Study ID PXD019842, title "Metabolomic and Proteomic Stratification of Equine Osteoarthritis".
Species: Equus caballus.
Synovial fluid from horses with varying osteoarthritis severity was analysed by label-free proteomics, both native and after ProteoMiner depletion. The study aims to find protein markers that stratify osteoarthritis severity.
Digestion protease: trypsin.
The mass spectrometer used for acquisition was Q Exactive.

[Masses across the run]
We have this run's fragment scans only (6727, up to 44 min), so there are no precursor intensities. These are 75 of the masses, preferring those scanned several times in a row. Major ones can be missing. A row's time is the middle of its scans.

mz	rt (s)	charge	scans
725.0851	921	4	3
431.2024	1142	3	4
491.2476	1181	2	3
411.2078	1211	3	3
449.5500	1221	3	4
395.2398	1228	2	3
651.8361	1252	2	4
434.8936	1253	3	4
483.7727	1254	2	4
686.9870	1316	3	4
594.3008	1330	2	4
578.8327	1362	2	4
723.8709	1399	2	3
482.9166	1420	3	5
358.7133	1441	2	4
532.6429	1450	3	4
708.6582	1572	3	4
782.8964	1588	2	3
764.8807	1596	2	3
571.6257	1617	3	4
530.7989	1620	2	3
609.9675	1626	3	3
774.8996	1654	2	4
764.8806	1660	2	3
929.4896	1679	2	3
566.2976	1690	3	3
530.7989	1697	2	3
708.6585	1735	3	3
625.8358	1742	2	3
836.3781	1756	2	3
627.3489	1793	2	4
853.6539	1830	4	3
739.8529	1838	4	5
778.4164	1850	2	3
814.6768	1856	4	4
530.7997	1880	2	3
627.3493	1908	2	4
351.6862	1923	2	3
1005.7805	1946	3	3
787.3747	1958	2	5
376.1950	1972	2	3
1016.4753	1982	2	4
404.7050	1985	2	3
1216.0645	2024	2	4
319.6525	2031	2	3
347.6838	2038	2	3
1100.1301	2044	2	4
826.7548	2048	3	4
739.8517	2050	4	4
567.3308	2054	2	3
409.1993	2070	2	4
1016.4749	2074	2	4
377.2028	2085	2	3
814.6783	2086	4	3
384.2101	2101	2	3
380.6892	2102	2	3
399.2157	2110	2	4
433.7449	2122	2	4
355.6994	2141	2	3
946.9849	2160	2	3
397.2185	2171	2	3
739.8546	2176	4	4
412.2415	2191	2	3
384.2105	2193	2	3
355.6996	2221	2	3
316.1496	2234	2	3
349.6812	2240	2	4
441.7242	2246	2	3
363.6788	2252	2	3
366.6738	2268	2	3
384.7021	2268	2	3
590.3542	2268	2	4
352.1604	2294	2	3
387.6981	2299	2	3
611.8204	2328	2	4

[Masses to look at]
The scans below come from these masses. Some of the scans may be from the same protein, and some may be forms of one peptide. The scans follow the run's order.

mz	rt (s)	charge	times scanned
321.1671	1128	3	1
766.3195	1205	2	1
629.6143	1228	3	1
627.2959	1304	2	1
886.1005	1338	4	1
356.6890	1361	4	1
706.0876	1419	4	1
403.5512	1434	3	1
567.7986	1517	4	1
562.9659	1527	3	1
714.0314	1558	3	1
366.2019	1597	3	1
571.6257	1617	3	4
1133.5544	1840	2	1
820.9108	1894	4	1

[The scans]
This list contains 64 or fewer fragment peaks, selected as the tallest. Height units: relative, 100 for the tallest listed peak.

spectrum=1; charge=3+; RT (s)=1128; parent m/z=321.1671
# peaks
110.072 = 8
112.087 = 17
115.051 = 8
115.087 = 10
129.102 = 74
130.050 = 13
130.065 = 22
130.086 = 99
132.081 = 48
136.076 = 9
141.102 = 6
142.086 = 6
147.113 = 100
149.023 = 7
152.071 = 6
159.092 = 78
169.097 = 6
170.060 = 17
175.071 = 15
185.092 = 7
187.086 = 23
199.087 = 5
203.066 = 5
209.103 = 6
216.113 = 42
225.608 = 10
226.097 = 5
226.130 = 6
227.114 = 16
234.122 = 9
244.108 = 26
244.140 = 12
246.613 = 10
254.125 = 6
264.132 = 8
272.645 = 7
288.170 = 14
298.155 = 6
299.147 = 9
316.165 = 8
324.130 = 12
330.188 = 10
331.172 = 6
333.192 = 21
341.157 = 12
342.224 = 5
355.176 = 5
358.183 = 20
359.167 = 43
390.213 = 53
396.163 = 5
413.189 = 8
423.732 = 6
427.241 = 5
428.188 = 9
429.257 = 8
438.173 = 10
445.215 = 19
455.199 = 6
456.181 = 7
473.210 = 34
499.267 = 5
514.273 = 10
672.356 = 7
Candidate peptides:
1. DSRNVGWK, 99%
Peak assignments: 147.11 is y1, 333.19 is y2, 390.21 is y3, 423.73 is y7^2+, 203.07 is b2, 359.17 is b3, 473.21 is b4, 129.10 is y1-H2O, 130.09 is y1-NH3, 316.17 is y2-NH3, 341.16 is b3-H2O, 455.20 is b4-H2O, 456.18 is b4-NH3, 175.07 is a2, 331.17 is a3, 445.22 is a4, 216.11 is int GW-CO, 226.13 is int SR-H2O, 244.11 is int GW, 244.14 is int SR, 358.18 is int SRN, 427.24 is int RNVG, 112.09 is immonium R-NH3, 159.09 is immonium W

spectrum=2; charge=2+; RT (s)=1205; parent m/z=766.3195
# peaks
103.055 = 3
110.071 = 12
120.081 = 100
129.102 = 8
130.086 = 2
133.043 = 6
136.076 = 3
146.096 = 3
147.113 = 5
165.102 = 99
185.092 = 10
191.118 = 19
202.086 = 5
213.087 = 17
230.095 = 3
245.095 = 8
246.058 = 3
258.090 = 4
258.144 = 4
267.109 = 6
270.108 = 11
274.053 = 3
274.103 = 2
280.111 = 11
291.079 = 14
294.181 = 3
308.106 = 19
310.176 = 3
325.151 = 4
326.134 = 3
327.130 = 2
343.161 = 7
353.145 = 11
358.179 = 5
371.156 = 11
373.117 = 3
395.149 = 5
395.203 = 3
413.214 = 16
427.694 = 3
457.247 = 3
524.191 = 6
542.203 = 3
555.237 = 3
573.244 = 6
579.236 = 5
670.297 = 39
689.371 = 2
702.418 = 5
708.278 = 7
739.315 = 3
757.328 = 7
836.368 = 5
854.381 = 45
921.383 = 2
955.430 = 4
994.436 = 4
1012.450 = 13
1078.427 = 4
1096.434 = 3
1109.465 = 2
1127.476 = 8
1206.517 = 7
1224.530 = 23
Candidate peptides:
1. FC(cam)PDGTPSPC(cam)HEK, 99%
Peak assignments: 147.11 is y1, 413.21 is y3, 573.24 is y4, 670.30 is y5, 757.33 is y6, 854.38 is y7, 427.69 is y7^2+, 955.43 is y8, 1012.45 is y9, 1127.48 is y10, 1224.53 is y11, 308.11 is b2, 129.10 is y1-H2O, 130.09 is y1-NH3, 258.14 is y2-H2O, 395.20 is y3-H2O, 555.24 is y4-H2O, 739.32 is y6-H2O, 836.37 is y7-H2O, 994.44 is y9-H2O, 1109.47 is y10-H2O, 1206.52 is y11-H2O, 280.11 is a2, 185.09 is int PS, 213.09 is int PD, 230.10 is int C(cam)P-CO, 258.09 is int C(cam)P, 267.11 is int HE, 270.11 is int PDG, 274.10 is int DGT, 343.16 is int GTPS, 371.16 is int PDGT, 373.12 is int C(cam)PD, 395.15 is int PC(cam)H, 524.19 is int PC(cam)HE, 579.24 is int PSPC(cam)H, 708.28 is int PSPC(cam)HE, 110.07 is immonium H, 120.08 is immonium F, 133.04 is immonium C(cam)

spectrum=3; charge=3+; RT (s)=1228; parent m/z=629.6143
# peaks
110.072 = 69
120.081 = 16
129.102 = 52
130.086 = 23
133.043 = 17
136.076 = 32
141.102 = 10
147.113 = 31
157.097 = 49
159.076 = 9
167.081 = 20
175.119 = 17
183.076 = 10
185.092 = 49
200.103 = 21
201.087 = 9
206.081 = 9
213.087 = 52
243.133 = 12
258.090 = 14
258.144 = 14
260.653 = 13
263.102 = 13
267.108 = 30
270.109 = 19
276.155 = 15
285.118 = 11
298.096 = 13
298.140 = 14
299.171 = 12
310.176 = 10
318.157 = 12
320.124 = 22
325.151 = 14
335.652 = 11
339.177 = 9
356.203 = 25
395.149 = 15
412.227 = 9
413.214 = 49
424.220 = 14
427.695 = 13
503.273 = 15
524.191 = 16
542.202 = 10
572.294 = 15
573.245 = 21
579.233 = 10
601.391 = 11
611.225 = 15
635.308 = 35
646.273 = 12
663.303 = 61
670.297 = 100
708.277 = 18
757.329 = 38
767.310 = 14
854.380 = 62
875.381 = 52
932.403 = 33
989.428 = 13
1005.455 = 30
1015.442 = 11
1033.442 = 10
Compared with scan 2, this peptide measures about 355.20 Da heavier. Shared peaks include scan 2's y1, y3, y4, y5, y6, y7 and y7^2+. Shifted by that mass: that scan's b2 to 663.30 (b5 here).
Candidate peptides:
1. AQRFC(cam)PDGTPSPC(cam)HEK, 99%
Peak assignments: 147.11 is y1, 276.16 is y2, 413.21 is y3, 573.25 is y4, 670.30 is y5, 335.65 is y5^2+, 757.33 is y6, 854.38 is y7, 427.70 is y7^2+, 200.10 is b2, 356.20 is b3, 503.27 is b4, 663.30 is b5, 875.38 is b7, 932.40 is b8, 1033.44 is b9, 129.10 is y1-H2O, 130.09 is y1-NH3, 258.14 is y2-H2O, 183.08 is b2-NH3, 339.18 is b3-NH3, 243.13 is b4-H2O^2+, 646.27 is b5-NH3, 1015.44 is b9-H2O, 635.31 is a5, 1005.46 is a9, 157.10 is int PS-CO, 159.08 is int GT, 167.08 is int PS-H2O, 185.09 is int PS, 213.09 is int PD, 258.09 is int C(cam)P, 267.11 is int HE, 270.11 is int PDG, 298.10 is int C(cam)H, 395.15 is int PC(cam)H, 524.19 is int PC(cam)HE, 579.23 is int PSPC(cam)H, 708.28 is int PSPC(cam)HE, 110.07 is immonium H, 120.08 is immonium F, 133.04 is immonium C(cam)

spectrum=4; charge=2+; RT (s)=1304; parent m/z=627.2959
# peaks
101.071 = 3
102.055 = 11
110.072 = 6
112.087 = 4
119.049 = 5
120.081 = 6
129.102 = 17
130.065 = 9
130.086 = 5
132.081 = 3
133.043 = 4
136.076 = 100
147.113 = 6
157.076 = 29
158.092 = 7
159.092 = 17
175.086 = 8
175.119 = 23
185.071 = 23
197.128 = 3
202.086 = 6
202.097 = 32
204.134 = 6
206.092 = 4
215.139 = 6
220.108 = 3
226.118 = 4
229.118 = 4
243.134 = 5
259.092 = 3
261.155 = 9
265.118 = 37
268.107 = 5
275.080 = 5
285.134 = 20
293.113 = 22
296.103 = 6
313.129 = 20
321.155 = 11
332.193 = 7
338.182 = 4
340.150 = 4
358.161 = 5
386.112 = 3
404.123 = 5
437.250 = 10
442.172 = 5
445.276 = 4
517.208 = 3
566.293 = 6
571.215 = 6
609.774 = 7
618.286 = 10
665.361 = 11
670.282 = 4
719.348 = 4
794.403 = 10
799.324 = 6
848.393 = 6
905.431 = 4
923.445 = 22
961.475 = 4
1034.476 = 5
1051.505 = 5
Candidate peptides:
1. YEIENC(cam)LANK, 99%
Peak assignments: 147.11 is y1, 261.16 is y2, 332.19 is y3, 445.28 is y4, 719.35 is y6, 848.39 is y7, 961.48 is y8, 293.11 is b2, 129.10 is y1-H2O, 130.09 is y1-NH3, 265.12 is a2, 618.29 is prec-H2O^2+, 386.11 is int ENC(cam)-H2O, 404.12 is int ENC(cam), 517.21 is int IENC(cam), 102.06 is immonium E, 133.04 is immonium C(cam), 136.08 is immonium Y

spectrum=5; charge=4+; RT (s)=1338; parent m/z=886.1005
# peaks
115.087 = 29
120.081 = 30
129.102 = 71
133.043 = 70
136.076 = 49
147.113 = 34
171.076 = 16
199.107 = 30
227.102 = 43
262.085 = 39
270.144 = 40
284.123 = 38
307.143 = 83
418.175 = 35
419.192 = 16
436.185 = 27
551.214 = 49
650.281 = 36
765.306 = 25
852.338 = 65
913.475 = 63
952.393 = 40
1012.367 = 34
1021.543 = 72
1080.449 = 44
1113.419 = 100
Candidate peptides:
1. C(cam)TNTRDGFQC(cam)GPC(cam)PEGYTGNGVTC(cam)SDVDEC(cam)K, 90%
Peak assignments: 147.11 is y1, 307.14 is y2, 436.19 is y3, 551.21 is y4, 650.28 is y5, 765.31 is y6, 852.34 is y7, 1012.37 is y8, 1113.42 is y9, 262.09 is b2, 952.39 is b8, 1080.45 is b9, 129.10 is y1-H2O, 418.18 is y3-H2O, 133.04 is a1, 199.11 is int PE-CO, 227.10 is int PE, 284.12 is int PEG, 120.08 is immonium F, 136.08 is immonium Y

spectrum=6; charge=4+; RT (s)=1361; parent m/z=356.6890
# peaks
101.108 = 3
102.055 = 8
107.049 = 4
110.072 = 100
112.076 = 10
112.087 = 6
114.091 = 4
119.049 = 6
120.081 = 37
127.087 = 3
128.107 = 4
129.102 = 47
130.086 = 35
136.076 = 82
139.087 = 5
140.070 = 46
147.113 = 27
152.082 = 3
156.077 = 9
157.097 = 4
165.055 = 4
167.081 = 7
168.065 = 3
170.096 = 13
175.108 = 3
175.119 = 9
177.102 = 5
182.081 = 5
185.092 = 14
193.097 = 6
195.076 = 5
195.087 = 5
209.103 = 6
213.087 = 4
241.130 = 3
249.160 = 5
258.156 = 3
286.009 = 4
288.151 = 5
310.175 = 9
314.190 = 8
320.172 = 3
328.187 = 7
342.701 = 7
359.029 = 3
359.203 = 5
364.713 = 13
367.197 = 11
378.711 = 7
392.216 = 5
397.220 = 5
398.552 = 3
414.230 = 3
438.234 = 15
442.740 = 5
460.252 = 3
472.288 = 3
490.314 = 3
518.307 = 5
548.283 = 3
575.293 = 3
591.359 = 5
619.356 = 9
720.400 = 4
Candidate peptides:
1. ETTTRLFHAGYK, 99%
Peak assignments: 147.11 is y1, 310.18 is y2, 367.20 is y3, 438.23 is y4, 575.29 is y5, 288.15 is y5^2+, 398.55 is y10^3+, 129.10 is y1-H2O, 130.09 is y1-NH3, 213.09 is b2-H2O, 102.06 is a1, 209.10 is int HA, 258.16 is int TR, 359.20 is int TTR, 460.25 is int TTTR, 472.29 is int TTRL, 518.31 is int TRLF, 101.11 is immonium K, 110.07 is immonium H, 112.09 is immonium R-NH3, 120.08 is immonium F, 136.08 is immonium Y

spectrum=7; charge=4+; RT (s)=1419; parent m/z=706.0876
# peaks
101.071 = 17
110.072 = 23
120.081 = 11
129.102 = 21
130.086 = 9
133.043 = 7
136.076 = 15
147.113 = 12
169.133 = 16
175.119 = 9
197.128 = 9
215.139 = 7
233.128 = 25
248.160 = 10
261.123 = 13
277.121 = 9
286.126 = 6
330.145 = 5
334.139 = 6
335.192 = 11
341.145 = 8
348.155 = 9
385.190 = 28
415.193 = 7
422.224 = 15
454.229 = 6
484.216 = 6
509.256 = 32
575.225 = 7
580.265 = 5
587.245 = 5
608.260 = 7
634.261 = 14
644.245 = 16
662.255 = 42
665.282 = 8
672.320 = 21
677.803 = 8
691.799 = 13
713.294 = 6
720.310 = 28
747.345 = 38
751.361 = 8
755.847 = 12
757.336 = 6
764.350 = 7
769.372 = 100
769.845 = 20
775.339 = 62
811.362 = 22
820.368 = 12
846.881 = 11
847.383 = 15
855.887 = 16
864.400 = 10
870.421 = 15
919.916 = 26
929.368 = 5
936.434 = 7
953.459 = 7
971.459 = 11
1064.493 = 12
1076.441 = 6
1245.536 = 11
Candidate peptides:
1. REEC(cam)SIPVC(cam)GGHGVTAQLTPYSSSTK, 99%
Peak assignments: 147.11 is y1, 248.16 is y2, 335.19 is y3, 422.22 is y4, 509.26 is y5, 672.32 is y6, 769.37 is y7, 385.19 is y7^2+, 870.42 is y8, 415.19 is b3, 575.23 is b4, 662.26 is b5, 775.34 is b6, 971.46 is b8, 1245.54 is b11, 691.80 is b12^2+, 720.31 is b13^2+, 769.85 is b14^2+, 820.37 is b15^2+, 855.89 is b16^2+, 919.92 is b17^2+, 129.10 is y1-H2O, 130.09 is y1-NH3, 751.36 is y7-H2O, 644.25 is b5-H2O, 757.34 is b6-H2O, 953.46 is b8-H2O, 811.36 is b15-H2O^2+, 846.88 is b16-H2O^2+, 634.26 is a5, 747.35 is a6, 169.13 is int PV-CO, 197.13 is int PV, 215.14 is int LT, 233.13 is int PY-CO, 261.12 is int PY, 330.15 is int PYS-H2O, 348.16 is int PYS, 608.26 is int PVC(cam)GGH, 101.07 is immonium Q, 110.07 is immonium H, 133.04 is immonium C(cam), 136.08 is immonium Y, 847.38 is b16-H2O^2+ M+1

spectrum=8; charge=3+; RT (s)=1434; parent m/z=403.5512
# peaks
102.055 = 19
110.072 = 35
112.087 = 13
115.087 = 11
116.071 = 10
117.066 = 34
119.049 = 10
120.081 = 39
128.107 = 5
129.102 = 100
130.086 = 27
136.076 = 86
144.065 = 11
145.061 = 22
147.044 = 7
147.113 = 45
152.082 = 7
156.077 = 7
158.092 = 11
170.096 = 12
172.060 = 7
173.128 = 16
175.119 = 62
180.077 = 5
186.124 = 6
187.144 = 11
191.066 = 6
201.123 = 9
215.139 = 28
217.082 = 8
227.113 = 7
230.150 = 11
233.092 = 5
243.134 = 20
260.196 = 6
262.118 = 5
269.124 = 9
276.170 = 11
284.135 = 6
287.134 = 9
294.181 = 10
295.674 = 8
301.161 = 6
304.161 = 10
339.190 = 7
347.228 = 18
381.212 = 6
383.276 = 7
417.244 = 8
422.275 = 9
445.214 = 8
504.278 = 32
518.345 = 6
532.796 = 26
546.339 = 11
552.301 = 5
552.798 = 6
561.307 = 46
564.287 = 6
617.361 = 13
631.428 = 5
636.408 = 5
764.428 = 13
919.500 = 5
Candidate peptides:
1. SGGSRFLSIER, 99%
Peak assignments: 175.12 is y1, 304.16 is y2, 417.24 is y3, 504.28 is y4, 617.36 is y5, 764.43 is y6, 532.80 is y9^2+, 561.31 is y10^2+, 145.06 is b2, 445.21 is b5, 158.09 is y1-NH3, 287.13 is y2-NH3, 552.30 is y10-H2O^2+, 552.80 is y10-NH3^2+, 117.07 is a2, 301.16 is int GSR, 102.06 is immonium E, 112.09 is immonium R-NH3, 120.08 is immonium F

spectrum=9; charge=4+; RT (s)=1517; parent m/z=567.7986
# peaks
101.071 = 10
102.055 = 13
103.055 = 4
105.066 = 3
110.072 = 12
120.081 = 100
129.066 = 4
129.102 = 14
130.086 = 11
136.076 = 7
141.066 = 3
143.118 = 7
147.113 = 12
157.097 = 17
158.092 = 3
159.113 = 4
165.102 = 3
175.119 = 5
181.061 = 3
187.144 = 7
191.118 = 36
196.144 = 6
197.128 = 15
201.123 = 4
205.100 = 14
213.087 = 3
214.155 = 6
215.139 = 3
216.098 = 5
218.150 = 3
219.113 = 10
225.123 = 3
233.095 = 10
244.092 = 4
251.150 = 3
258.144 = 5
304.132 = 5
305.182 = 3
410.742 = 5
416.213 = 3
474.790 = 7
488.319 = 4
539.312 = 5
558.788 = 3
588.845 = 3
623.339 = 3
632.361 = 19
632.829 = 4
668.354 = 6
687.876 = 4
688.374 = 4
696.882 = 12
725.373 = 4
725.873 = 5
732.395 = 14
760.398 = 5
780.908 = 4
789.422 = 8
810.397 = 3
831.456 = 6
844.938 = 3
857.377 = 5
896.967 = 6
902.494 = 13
Candidate peptides:
1. AFSGLSQNAESVELRTFQRK, 99%
Peak assignments: 147.11 is y1, 474.79 is y7^2+, 539.31 is y8^2+, 588.85 is y9^2+, 632.36 is y10^2+, 696.88 is y11^2+, 732.40 is y12^2+, 789.42 is y13^2+, 896.97 is y15^2+, 219.11 is b2, 129.10 is y1-H2O, 130.09 is y1-NH3, 687.88 is y11-H2O^2+, 688.37 is y11-NH3^2+, 780.91 is y13-NH3^2+, 844.94 is y14-NH3^2+, 191.12 is a2, 201.12 is int LS, 216.10 is int SQ, 258.14 is int SGL, 101.07 is immonium Q, 102.06 is immonium E, 120.08 is immonium F

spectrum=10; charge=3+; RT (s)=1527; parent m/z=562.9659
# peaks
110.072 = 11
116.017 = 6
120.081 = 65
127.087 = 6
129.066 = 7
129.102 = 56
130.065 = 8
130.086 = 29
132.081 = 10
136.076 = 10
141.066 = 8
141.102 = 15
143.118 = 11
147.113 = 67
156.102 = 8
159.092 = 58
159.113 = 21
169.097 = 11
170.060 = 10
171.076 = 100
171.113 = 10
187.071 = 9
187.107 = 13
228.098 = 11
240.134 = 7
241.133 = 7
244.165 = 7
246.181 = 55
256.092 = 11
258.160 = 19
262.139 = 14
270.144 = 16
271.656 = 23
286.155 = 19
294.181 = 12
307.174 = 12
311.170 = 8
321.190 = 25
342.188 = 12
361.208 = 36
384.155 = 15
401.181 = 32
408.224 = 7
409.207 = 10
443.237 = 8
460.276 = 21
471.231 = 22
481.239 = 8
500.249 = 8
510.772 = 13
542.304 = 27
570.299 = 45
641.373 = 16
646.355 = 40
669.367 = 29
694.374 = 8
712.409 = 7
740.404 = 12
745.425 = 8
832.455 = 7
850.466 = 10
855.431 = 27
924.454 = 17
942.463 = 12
Candidate peptides:
1. GQREVVADSVWVDVK, 99%
Peak assignments: 147.11 is y1, 246.18 is y2, 361.21 is y3, 460.28 is y4, 646.36 is y5, 745.43 is y6, 832.46 is y7, 342.19 is b3, 471.23 is b4, 570.30 is b5, 669.37 is b6, 740.40 is b7, 855.43 is b8, 942.46 is b9, 129.10 is y1-H2O, 130.09 is y1-NH3, 924.45 is b9-H2O, 443.24 is a4, 542.30 is a5, 641.37 is a6, 712.41 is a7, 143.12 is int VA-CO, 159.11 is int SV-CO, 169.10 is int SV-H2O, 171.11 is int VA, 187.07 is int AD, 187.11 is int SV, 258.16 is int VW-CO, 286.16 is int VW, 401.18 is int WVD, 500.25 is int VWVD, 159.09 is immonium W

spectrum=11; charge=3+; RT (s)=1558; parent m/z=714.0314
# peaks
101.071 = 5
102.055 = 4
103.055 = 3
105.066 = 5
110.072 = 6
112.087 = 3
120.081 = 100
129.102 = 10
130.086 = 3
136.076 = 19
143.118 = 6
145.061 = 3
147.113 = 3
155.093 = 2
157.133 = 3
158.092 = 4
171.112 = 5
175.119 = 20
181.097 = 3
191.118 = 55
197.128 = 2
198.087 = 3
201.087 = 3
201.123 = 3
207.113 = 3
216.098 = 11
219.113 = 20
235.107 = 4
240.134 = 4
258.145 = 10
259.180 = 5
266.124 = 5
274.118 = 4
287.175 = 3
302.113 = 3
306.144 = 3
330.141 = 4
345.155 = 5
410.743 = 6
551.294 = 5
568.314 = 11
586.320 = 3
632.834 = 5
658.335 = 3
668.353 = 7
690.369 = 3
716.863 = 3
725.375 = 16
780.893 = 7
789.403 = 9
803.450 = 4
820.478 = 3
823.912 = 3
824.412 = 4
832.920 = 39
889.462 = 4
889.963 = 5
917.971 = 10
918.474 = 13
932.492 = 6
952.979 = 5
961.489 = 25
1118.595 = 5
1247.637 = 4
Relative to scan 9, the neutral mass is about 128.09 Da lighter. The peaks in common include scan 9's b2. Shifted by that mass, divided by the ion's charge: scan 9's y7^2+ to 410.74 (y6^2+ here), y10^2+ to 568.31 (y9^2+ here), y11^2+ to 632.83 (y10^2+ here), y12^2+ to 668.35 (y11^2+ here), y13^2+ to 725.38 (y12^2+ here).
Candidate peptides:
1. AFSGLSQNAESVELRTFQR, 99%
Peak assignments: 175.12 is y1, 551.29 is y4, 820.48 is y6, 410.74 is y6^2+, 568.31 is y9^2+, 632.83 is y10^2+, 668.35 is y11^2+, 725.38 is y12^2+, 789.40 is y13^2+, 832.92 is y14^2+, 889.46 is y15^2+, 917.97 is y16^2+, 961.49 is y17^2+, 219.11 is b2, 306.14 is b3, 158.09 is y1-NH3, 690.37 is y5-NH3, 803.45 is y6-NH3, 932.49 is y7-NH3, 1118.60 is y9-NH3, 1247.64 is y10-NH3, 716.86 is y12-NH3^2+, 780.89 is y13-NH3^2+, 823.91 is y14-H2O^2+, 824.41 is y14-NH3^2+, 952.98 is y17-NH3^2+, 345.16 is b4-H2O, 191.12 is a2, 143.12 is int GL-CO, 145.06 is int SG, 171.11 is int GL, 198.09 is int SQ-H2O, 201.09 is int AE, 201.12 is int LS, 207.11 is int FS-CO, 216.10 is int SQ, 235.11 is int FS, 240.13 is int SGL-H2O, 258.15 is int SGL, 330.14 is int SQN, 101.07 is immonium Q, 102.06 is immonium E, 112.09 is immonium R-NH3, 120.08 is immonium F, 889.96 is y15^2+ M+1, 918.47 is y16^2+ M+1

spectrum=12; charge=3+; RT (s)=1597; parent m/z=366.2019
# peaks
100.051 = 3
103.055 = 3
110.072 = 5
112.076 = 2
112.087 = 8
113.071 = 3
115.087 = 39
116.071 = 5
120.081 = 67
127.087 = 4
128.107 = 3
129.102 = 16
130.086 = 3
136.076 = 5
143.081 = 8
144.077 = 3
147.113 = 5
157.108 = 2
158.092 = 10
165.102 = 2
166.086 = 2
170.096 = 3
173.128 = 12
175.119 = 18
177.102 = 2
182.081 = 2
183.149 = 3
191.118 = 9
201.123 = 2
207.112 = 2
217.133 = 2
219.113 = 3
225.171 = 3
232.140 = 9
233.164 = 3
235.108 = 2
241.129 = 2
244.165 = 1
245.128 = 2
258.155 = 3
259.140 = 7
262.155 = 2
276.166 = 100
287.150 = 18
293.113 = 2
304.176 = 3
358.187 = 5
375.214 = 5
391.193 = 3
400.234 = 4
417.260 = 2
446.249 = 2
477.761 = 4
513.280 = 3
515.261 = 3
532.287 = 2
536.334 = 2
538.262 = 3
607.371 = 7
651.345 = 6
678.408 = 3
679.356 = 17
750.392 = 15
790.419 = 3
Candidate peptides:
1. AAFRLFDTR, 99%
Peak assignments: 175.12 is y1, 276.17 is y2, 391.19 is y3, 538.26 is y4, 651.35 is y5, 477.76 is y7^2+, 513.28 is y8^2+, 143.08 is b2, 446.25 is b4, 157.11 is y1-H2O, 158.09 is y1-NH3, 258.16 is y2-H2O, 259.14 is y2-NH3, 790.42 is y6-NH3, 115.09 is a2, 262.16 is a3, 191.12 is int AF-CO, 219.11 is int AF, 304.18 is int FR, 375.21 is int AFR, 417.26 is int FRL, 532.29 is int RLFD, 112.09 is immonium R-NH3, 120.08 is immonium F

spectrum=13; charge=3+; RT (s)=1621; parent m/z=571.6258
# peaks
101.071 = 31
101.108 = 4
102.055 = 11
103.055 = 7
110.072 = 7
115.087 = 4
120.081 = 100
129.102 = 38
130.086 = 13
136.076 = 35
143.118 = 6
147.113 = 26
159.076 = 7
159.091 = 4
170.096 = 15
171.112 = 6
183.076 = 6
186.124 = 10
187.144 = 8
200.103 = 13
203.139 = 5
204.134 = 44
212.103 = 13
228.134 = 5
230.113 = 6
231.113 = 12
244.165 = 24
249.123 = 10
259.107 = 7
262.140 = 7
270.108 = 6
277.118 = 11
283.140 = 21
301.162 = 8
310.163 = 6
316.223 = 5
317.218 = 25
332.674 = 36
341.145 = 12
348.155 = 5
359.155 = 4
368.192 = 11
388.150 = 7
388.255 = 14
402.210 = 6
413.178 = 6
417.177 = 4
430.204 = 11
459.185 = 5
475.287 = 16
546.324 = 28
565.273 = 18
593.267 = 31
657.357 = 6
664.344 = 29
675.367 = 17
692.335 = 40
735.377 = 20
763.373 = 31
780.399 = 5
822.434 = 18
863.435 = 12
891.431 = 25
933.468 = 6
Candidate peptides: none found

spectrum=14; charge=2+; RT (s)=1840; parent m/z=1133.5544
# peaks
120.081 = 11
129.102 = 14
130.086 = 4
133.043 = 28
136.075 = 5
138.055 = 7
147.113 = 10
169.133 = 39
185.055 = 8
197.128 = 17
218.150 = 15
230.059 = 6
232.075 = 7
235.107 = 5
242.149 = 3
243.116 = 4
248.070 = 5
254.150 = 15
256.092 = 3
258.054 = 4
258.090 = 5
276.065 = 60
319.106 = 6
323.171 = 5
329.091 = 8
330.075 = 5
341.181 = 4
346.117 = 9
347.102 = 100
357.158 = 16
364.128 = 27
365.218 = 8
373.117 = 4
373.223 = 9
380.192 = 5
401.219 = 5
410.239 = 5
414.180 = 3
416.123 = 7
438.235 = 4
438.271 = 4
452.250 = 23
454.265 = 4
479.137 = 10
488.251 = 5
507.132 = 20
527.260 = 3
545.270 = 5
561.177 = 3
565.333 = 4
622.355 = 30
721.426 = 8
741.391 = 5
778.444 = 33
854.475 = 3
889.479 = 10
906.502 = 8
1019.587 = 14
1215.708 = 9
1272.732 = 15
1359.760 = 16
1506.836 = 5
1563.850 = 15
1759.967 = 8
Candidate peptides:
1. C(cam)DAC(cam)PVGFSGPVLQGVGISFAK, 99%
Peak assignments: 147.11 is y1, 218.15 is y2, 365.22 is y3, 452.25 is y4, 565.33 is y5, 622.36 is y6, 721.43 is y7, 778.44 is y8, 906.50 is y9, 1019.59 is y10, 1215.71 is y12, 1272.73 is y13, 1359.76 is y14, 1506.84 is y15, 1563.85 is y16, 1759.97 is y18, 276.07 is b2, 347.10 is b3, 507.13 is b4, 129.10 is y1-H2O, 130.09 is y1-NH3, 889.48 is y9-NH3, 258.05 is b2-H2O, 329.09 is b3-H2O, 133.04 is a1, 248.07 is a2, 319.11 is a3, 479.14 is a4, 169.13 is int PV-CO, 197.13 is int PV, 232.08 is int AC(cam), 235.11 is int FS, 242.15 is int LQ, 254.15 is int PVG, 258.09 is int C(cam)P, 341.18 is int SGPV, 357.16 is int C(cam)PV, 401.22 is int PVGF, 414.18 is int C(cam)PVG, 438.27 is int PVLQ, 488.25 is int PVGFS, 545.27 is int PVGFSG, 120.08 is immonium F

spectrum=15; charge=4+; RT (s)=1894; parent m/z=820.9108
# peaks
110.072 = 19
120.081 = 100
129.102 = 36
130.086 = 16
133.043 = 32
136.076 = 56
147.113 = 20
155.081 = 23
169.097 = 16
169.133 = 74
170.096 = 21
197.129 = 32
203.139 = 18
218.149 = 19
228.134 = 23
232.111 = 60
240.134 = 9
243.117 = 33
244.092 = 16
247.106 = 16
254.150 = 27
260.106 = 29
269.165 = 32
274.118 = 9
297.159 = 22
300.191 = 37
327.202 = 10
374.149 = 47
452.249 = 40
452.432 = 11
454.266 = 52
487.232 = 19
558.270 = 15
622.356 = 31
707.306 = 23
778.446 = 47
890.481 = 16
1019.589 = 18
Against scan 14, the neutral mass is about 1014.52 Da heavier. Shared peaks include scan 14's y1, y2, y4, y6, y8 and y10.
Candidate peptides:
1. C(cam)VNLAPGFRC(cam)DAC(cam)PVGFSGPVLQGVGISFAK, 90%
Peak assignments: 147.11 is y1, 218.15 is y2, 452.25 is y4, 622.36 is y6, 778.45 is y8, 1019.59 is y10, 260.11 is b2, 374.15 is b3, 487.23 is b4, 558.27 is b5, 129.10 is y1-H2O, 130.09 is y1-NH3, 133.04 is a1, 232.11 is a2, 155.08 is int PG, 169.10 is int AP, 169.13 is int PV-CO, 197.13 is int PV, 228.13 is int NL, 254.15 is int PVG, 327.20 is int VNL, 120.08 is immonium F

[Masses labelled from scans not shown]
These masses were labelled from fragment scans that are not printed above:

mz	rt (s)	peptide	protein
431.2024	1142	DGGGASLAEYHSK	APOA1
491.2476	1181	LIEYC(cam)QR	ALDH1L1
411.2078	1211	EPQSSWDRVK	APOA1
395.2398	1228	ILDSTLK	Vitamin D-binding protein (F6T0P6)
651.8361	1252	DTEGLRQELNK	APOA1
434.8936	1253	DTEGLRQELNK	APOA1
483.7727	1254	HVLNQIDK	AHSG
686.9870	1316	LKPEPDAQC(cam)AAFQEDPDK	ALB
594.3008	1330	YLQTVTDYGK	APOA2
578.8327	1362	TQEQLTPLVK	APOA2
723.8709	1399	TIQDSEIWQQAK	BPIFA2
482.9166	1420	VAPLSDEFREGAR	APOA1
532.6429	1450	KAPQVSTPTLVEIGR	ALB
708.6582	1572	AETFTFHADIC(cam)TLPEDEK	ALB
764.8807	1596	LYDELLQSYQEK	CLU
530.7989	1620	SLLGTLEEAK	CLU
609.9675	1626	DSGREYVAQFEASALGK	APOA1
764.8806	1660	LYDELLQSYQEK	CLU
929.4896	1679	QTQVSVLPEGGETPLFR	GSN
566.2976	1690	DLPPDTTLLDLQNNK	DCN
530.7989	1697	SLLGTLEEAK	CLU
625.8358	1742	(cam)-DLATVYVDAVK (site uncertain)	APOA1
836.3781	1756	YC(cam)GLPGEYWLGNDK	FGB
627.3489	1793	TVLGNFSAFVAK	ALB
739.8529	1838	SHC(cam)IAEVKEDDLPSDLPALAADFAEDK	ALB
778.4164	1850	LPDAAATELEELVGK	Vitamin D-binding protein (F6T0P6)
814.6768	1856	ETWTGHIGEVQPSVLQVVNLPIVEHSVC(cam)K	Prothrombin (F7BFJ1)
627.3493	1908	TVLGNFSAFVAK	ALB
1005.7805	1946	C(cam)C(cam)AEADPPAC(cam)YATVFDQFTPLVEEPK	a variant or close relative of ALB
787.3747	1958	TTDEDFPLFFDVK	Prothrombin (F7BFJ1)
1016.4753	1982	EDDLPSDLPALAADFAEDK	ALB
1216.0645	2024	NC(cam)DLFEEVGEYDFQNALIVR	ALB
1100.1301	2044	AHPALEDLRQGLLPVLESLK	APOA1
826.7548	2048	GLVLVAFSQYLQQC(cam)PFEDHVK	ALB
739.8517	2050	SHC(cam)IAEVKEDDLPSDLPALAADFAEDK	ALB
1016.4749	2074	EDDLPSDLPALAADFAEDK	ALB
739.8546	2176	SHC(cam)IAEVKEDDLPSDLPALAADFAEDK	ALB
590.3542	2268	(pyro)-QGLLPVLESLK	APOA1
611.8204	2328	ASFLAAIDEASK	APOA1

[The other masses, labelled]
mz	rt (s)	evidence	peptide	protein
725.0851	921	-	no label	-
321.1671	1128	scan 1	DSRNVGWK	THBS4
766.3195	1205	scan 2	FC(cam)PDGTPSPC(cam)HEK	COMP
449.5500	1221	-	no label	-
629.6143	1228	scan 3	AQRFC(cam)PDGTPSPC(cam)HEK	COMP
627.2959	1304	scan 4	YEIENC(cam)LANK	A2M
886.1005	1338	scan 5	C(cam)TNTRDGFQC(cam)GPC(cam)PEGYTGNGVTC(cam)SDVDEC(cam)K	THBS4
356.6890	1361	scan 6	ETTTRLFHAGYK	Prothrombin (F7BFJ1)
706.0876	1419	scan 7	REEC(cam)SIPVC(cam)GGHGVTAQLTPYSSSTK	Prothrombin (F7BFJ1)
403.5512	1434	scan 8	SGGSRFLSIER	C4a anaphylatoxin (A0A9L0R7H5)
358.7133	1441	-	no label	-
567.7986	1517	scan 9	AFSGLSQNAESVELRTFQRK	THBS4
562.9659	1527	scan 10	GQREVVADSVWVDVK	Complement C3 (A0A9L0RG95)
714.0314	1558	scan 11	AFSGLSQNAESVELRTFQR	THBS4
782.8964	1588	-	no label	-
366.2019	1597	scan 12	AAFRLFDTR	C4a anaphylatoxin (A0A9L0R7H5)
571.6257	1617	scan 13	no label	-
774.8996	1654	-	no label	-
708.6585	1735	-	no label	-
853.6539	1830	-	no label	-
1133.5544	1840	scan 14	C(cam)DAC(cam)PVGFSGPVLQGVGISFAK	THBS4
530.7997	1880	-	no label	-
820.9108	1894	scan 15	C(cam)VNLAPGFRC(cam)DAC(cam)PVGFSGPVLQGVGISFAK	THBS4
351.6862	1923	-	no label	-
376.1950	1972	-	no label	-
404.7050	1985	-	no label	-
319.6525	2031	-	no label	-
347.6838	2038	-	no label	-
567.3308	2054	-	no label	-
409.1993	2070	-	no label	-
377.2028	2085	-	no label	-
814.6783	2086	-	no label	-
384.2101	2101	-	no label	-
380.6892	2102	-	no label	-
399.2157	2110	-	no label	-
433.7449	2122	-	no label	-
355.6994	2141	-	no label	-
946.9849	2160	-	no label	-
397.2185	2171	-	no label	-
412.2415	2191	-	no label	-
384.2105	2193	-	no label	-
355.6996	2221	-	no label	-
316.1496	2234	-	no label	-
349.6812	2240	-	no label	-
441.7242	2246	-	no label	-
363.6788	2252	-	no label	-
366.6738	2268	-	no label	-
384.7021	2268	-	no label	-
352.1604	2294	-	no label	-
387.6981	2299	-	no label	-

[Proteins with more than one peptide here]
- Scans 1, 5, 9, 11, 14 and 15: 6 peptides of Thrombospondin-4 (THBS4, F7E0P3). These scans cover residues 159-178, 301-331, 341-371 and 869-876 of its 961 residues.
- Scans 2 and 3: 2 peptides of Cartilage oligomeric matrix protein (COMP, F6U3D3). These scans cover residues 229-244 of its 761 residues.
- Scans 6 and 7: 2 peptides of Prothrombin (F2, F7BFJ1). These scans cover residues 179-204 and 487-498 of its 622 residues.
- Scans 8 and 12: 2 peptides of C4a anaphylatoxin (LOC100059239, A0A9L0R7H5). These scans cover residues 466-476 and 1638-1646 of its 1744 residues.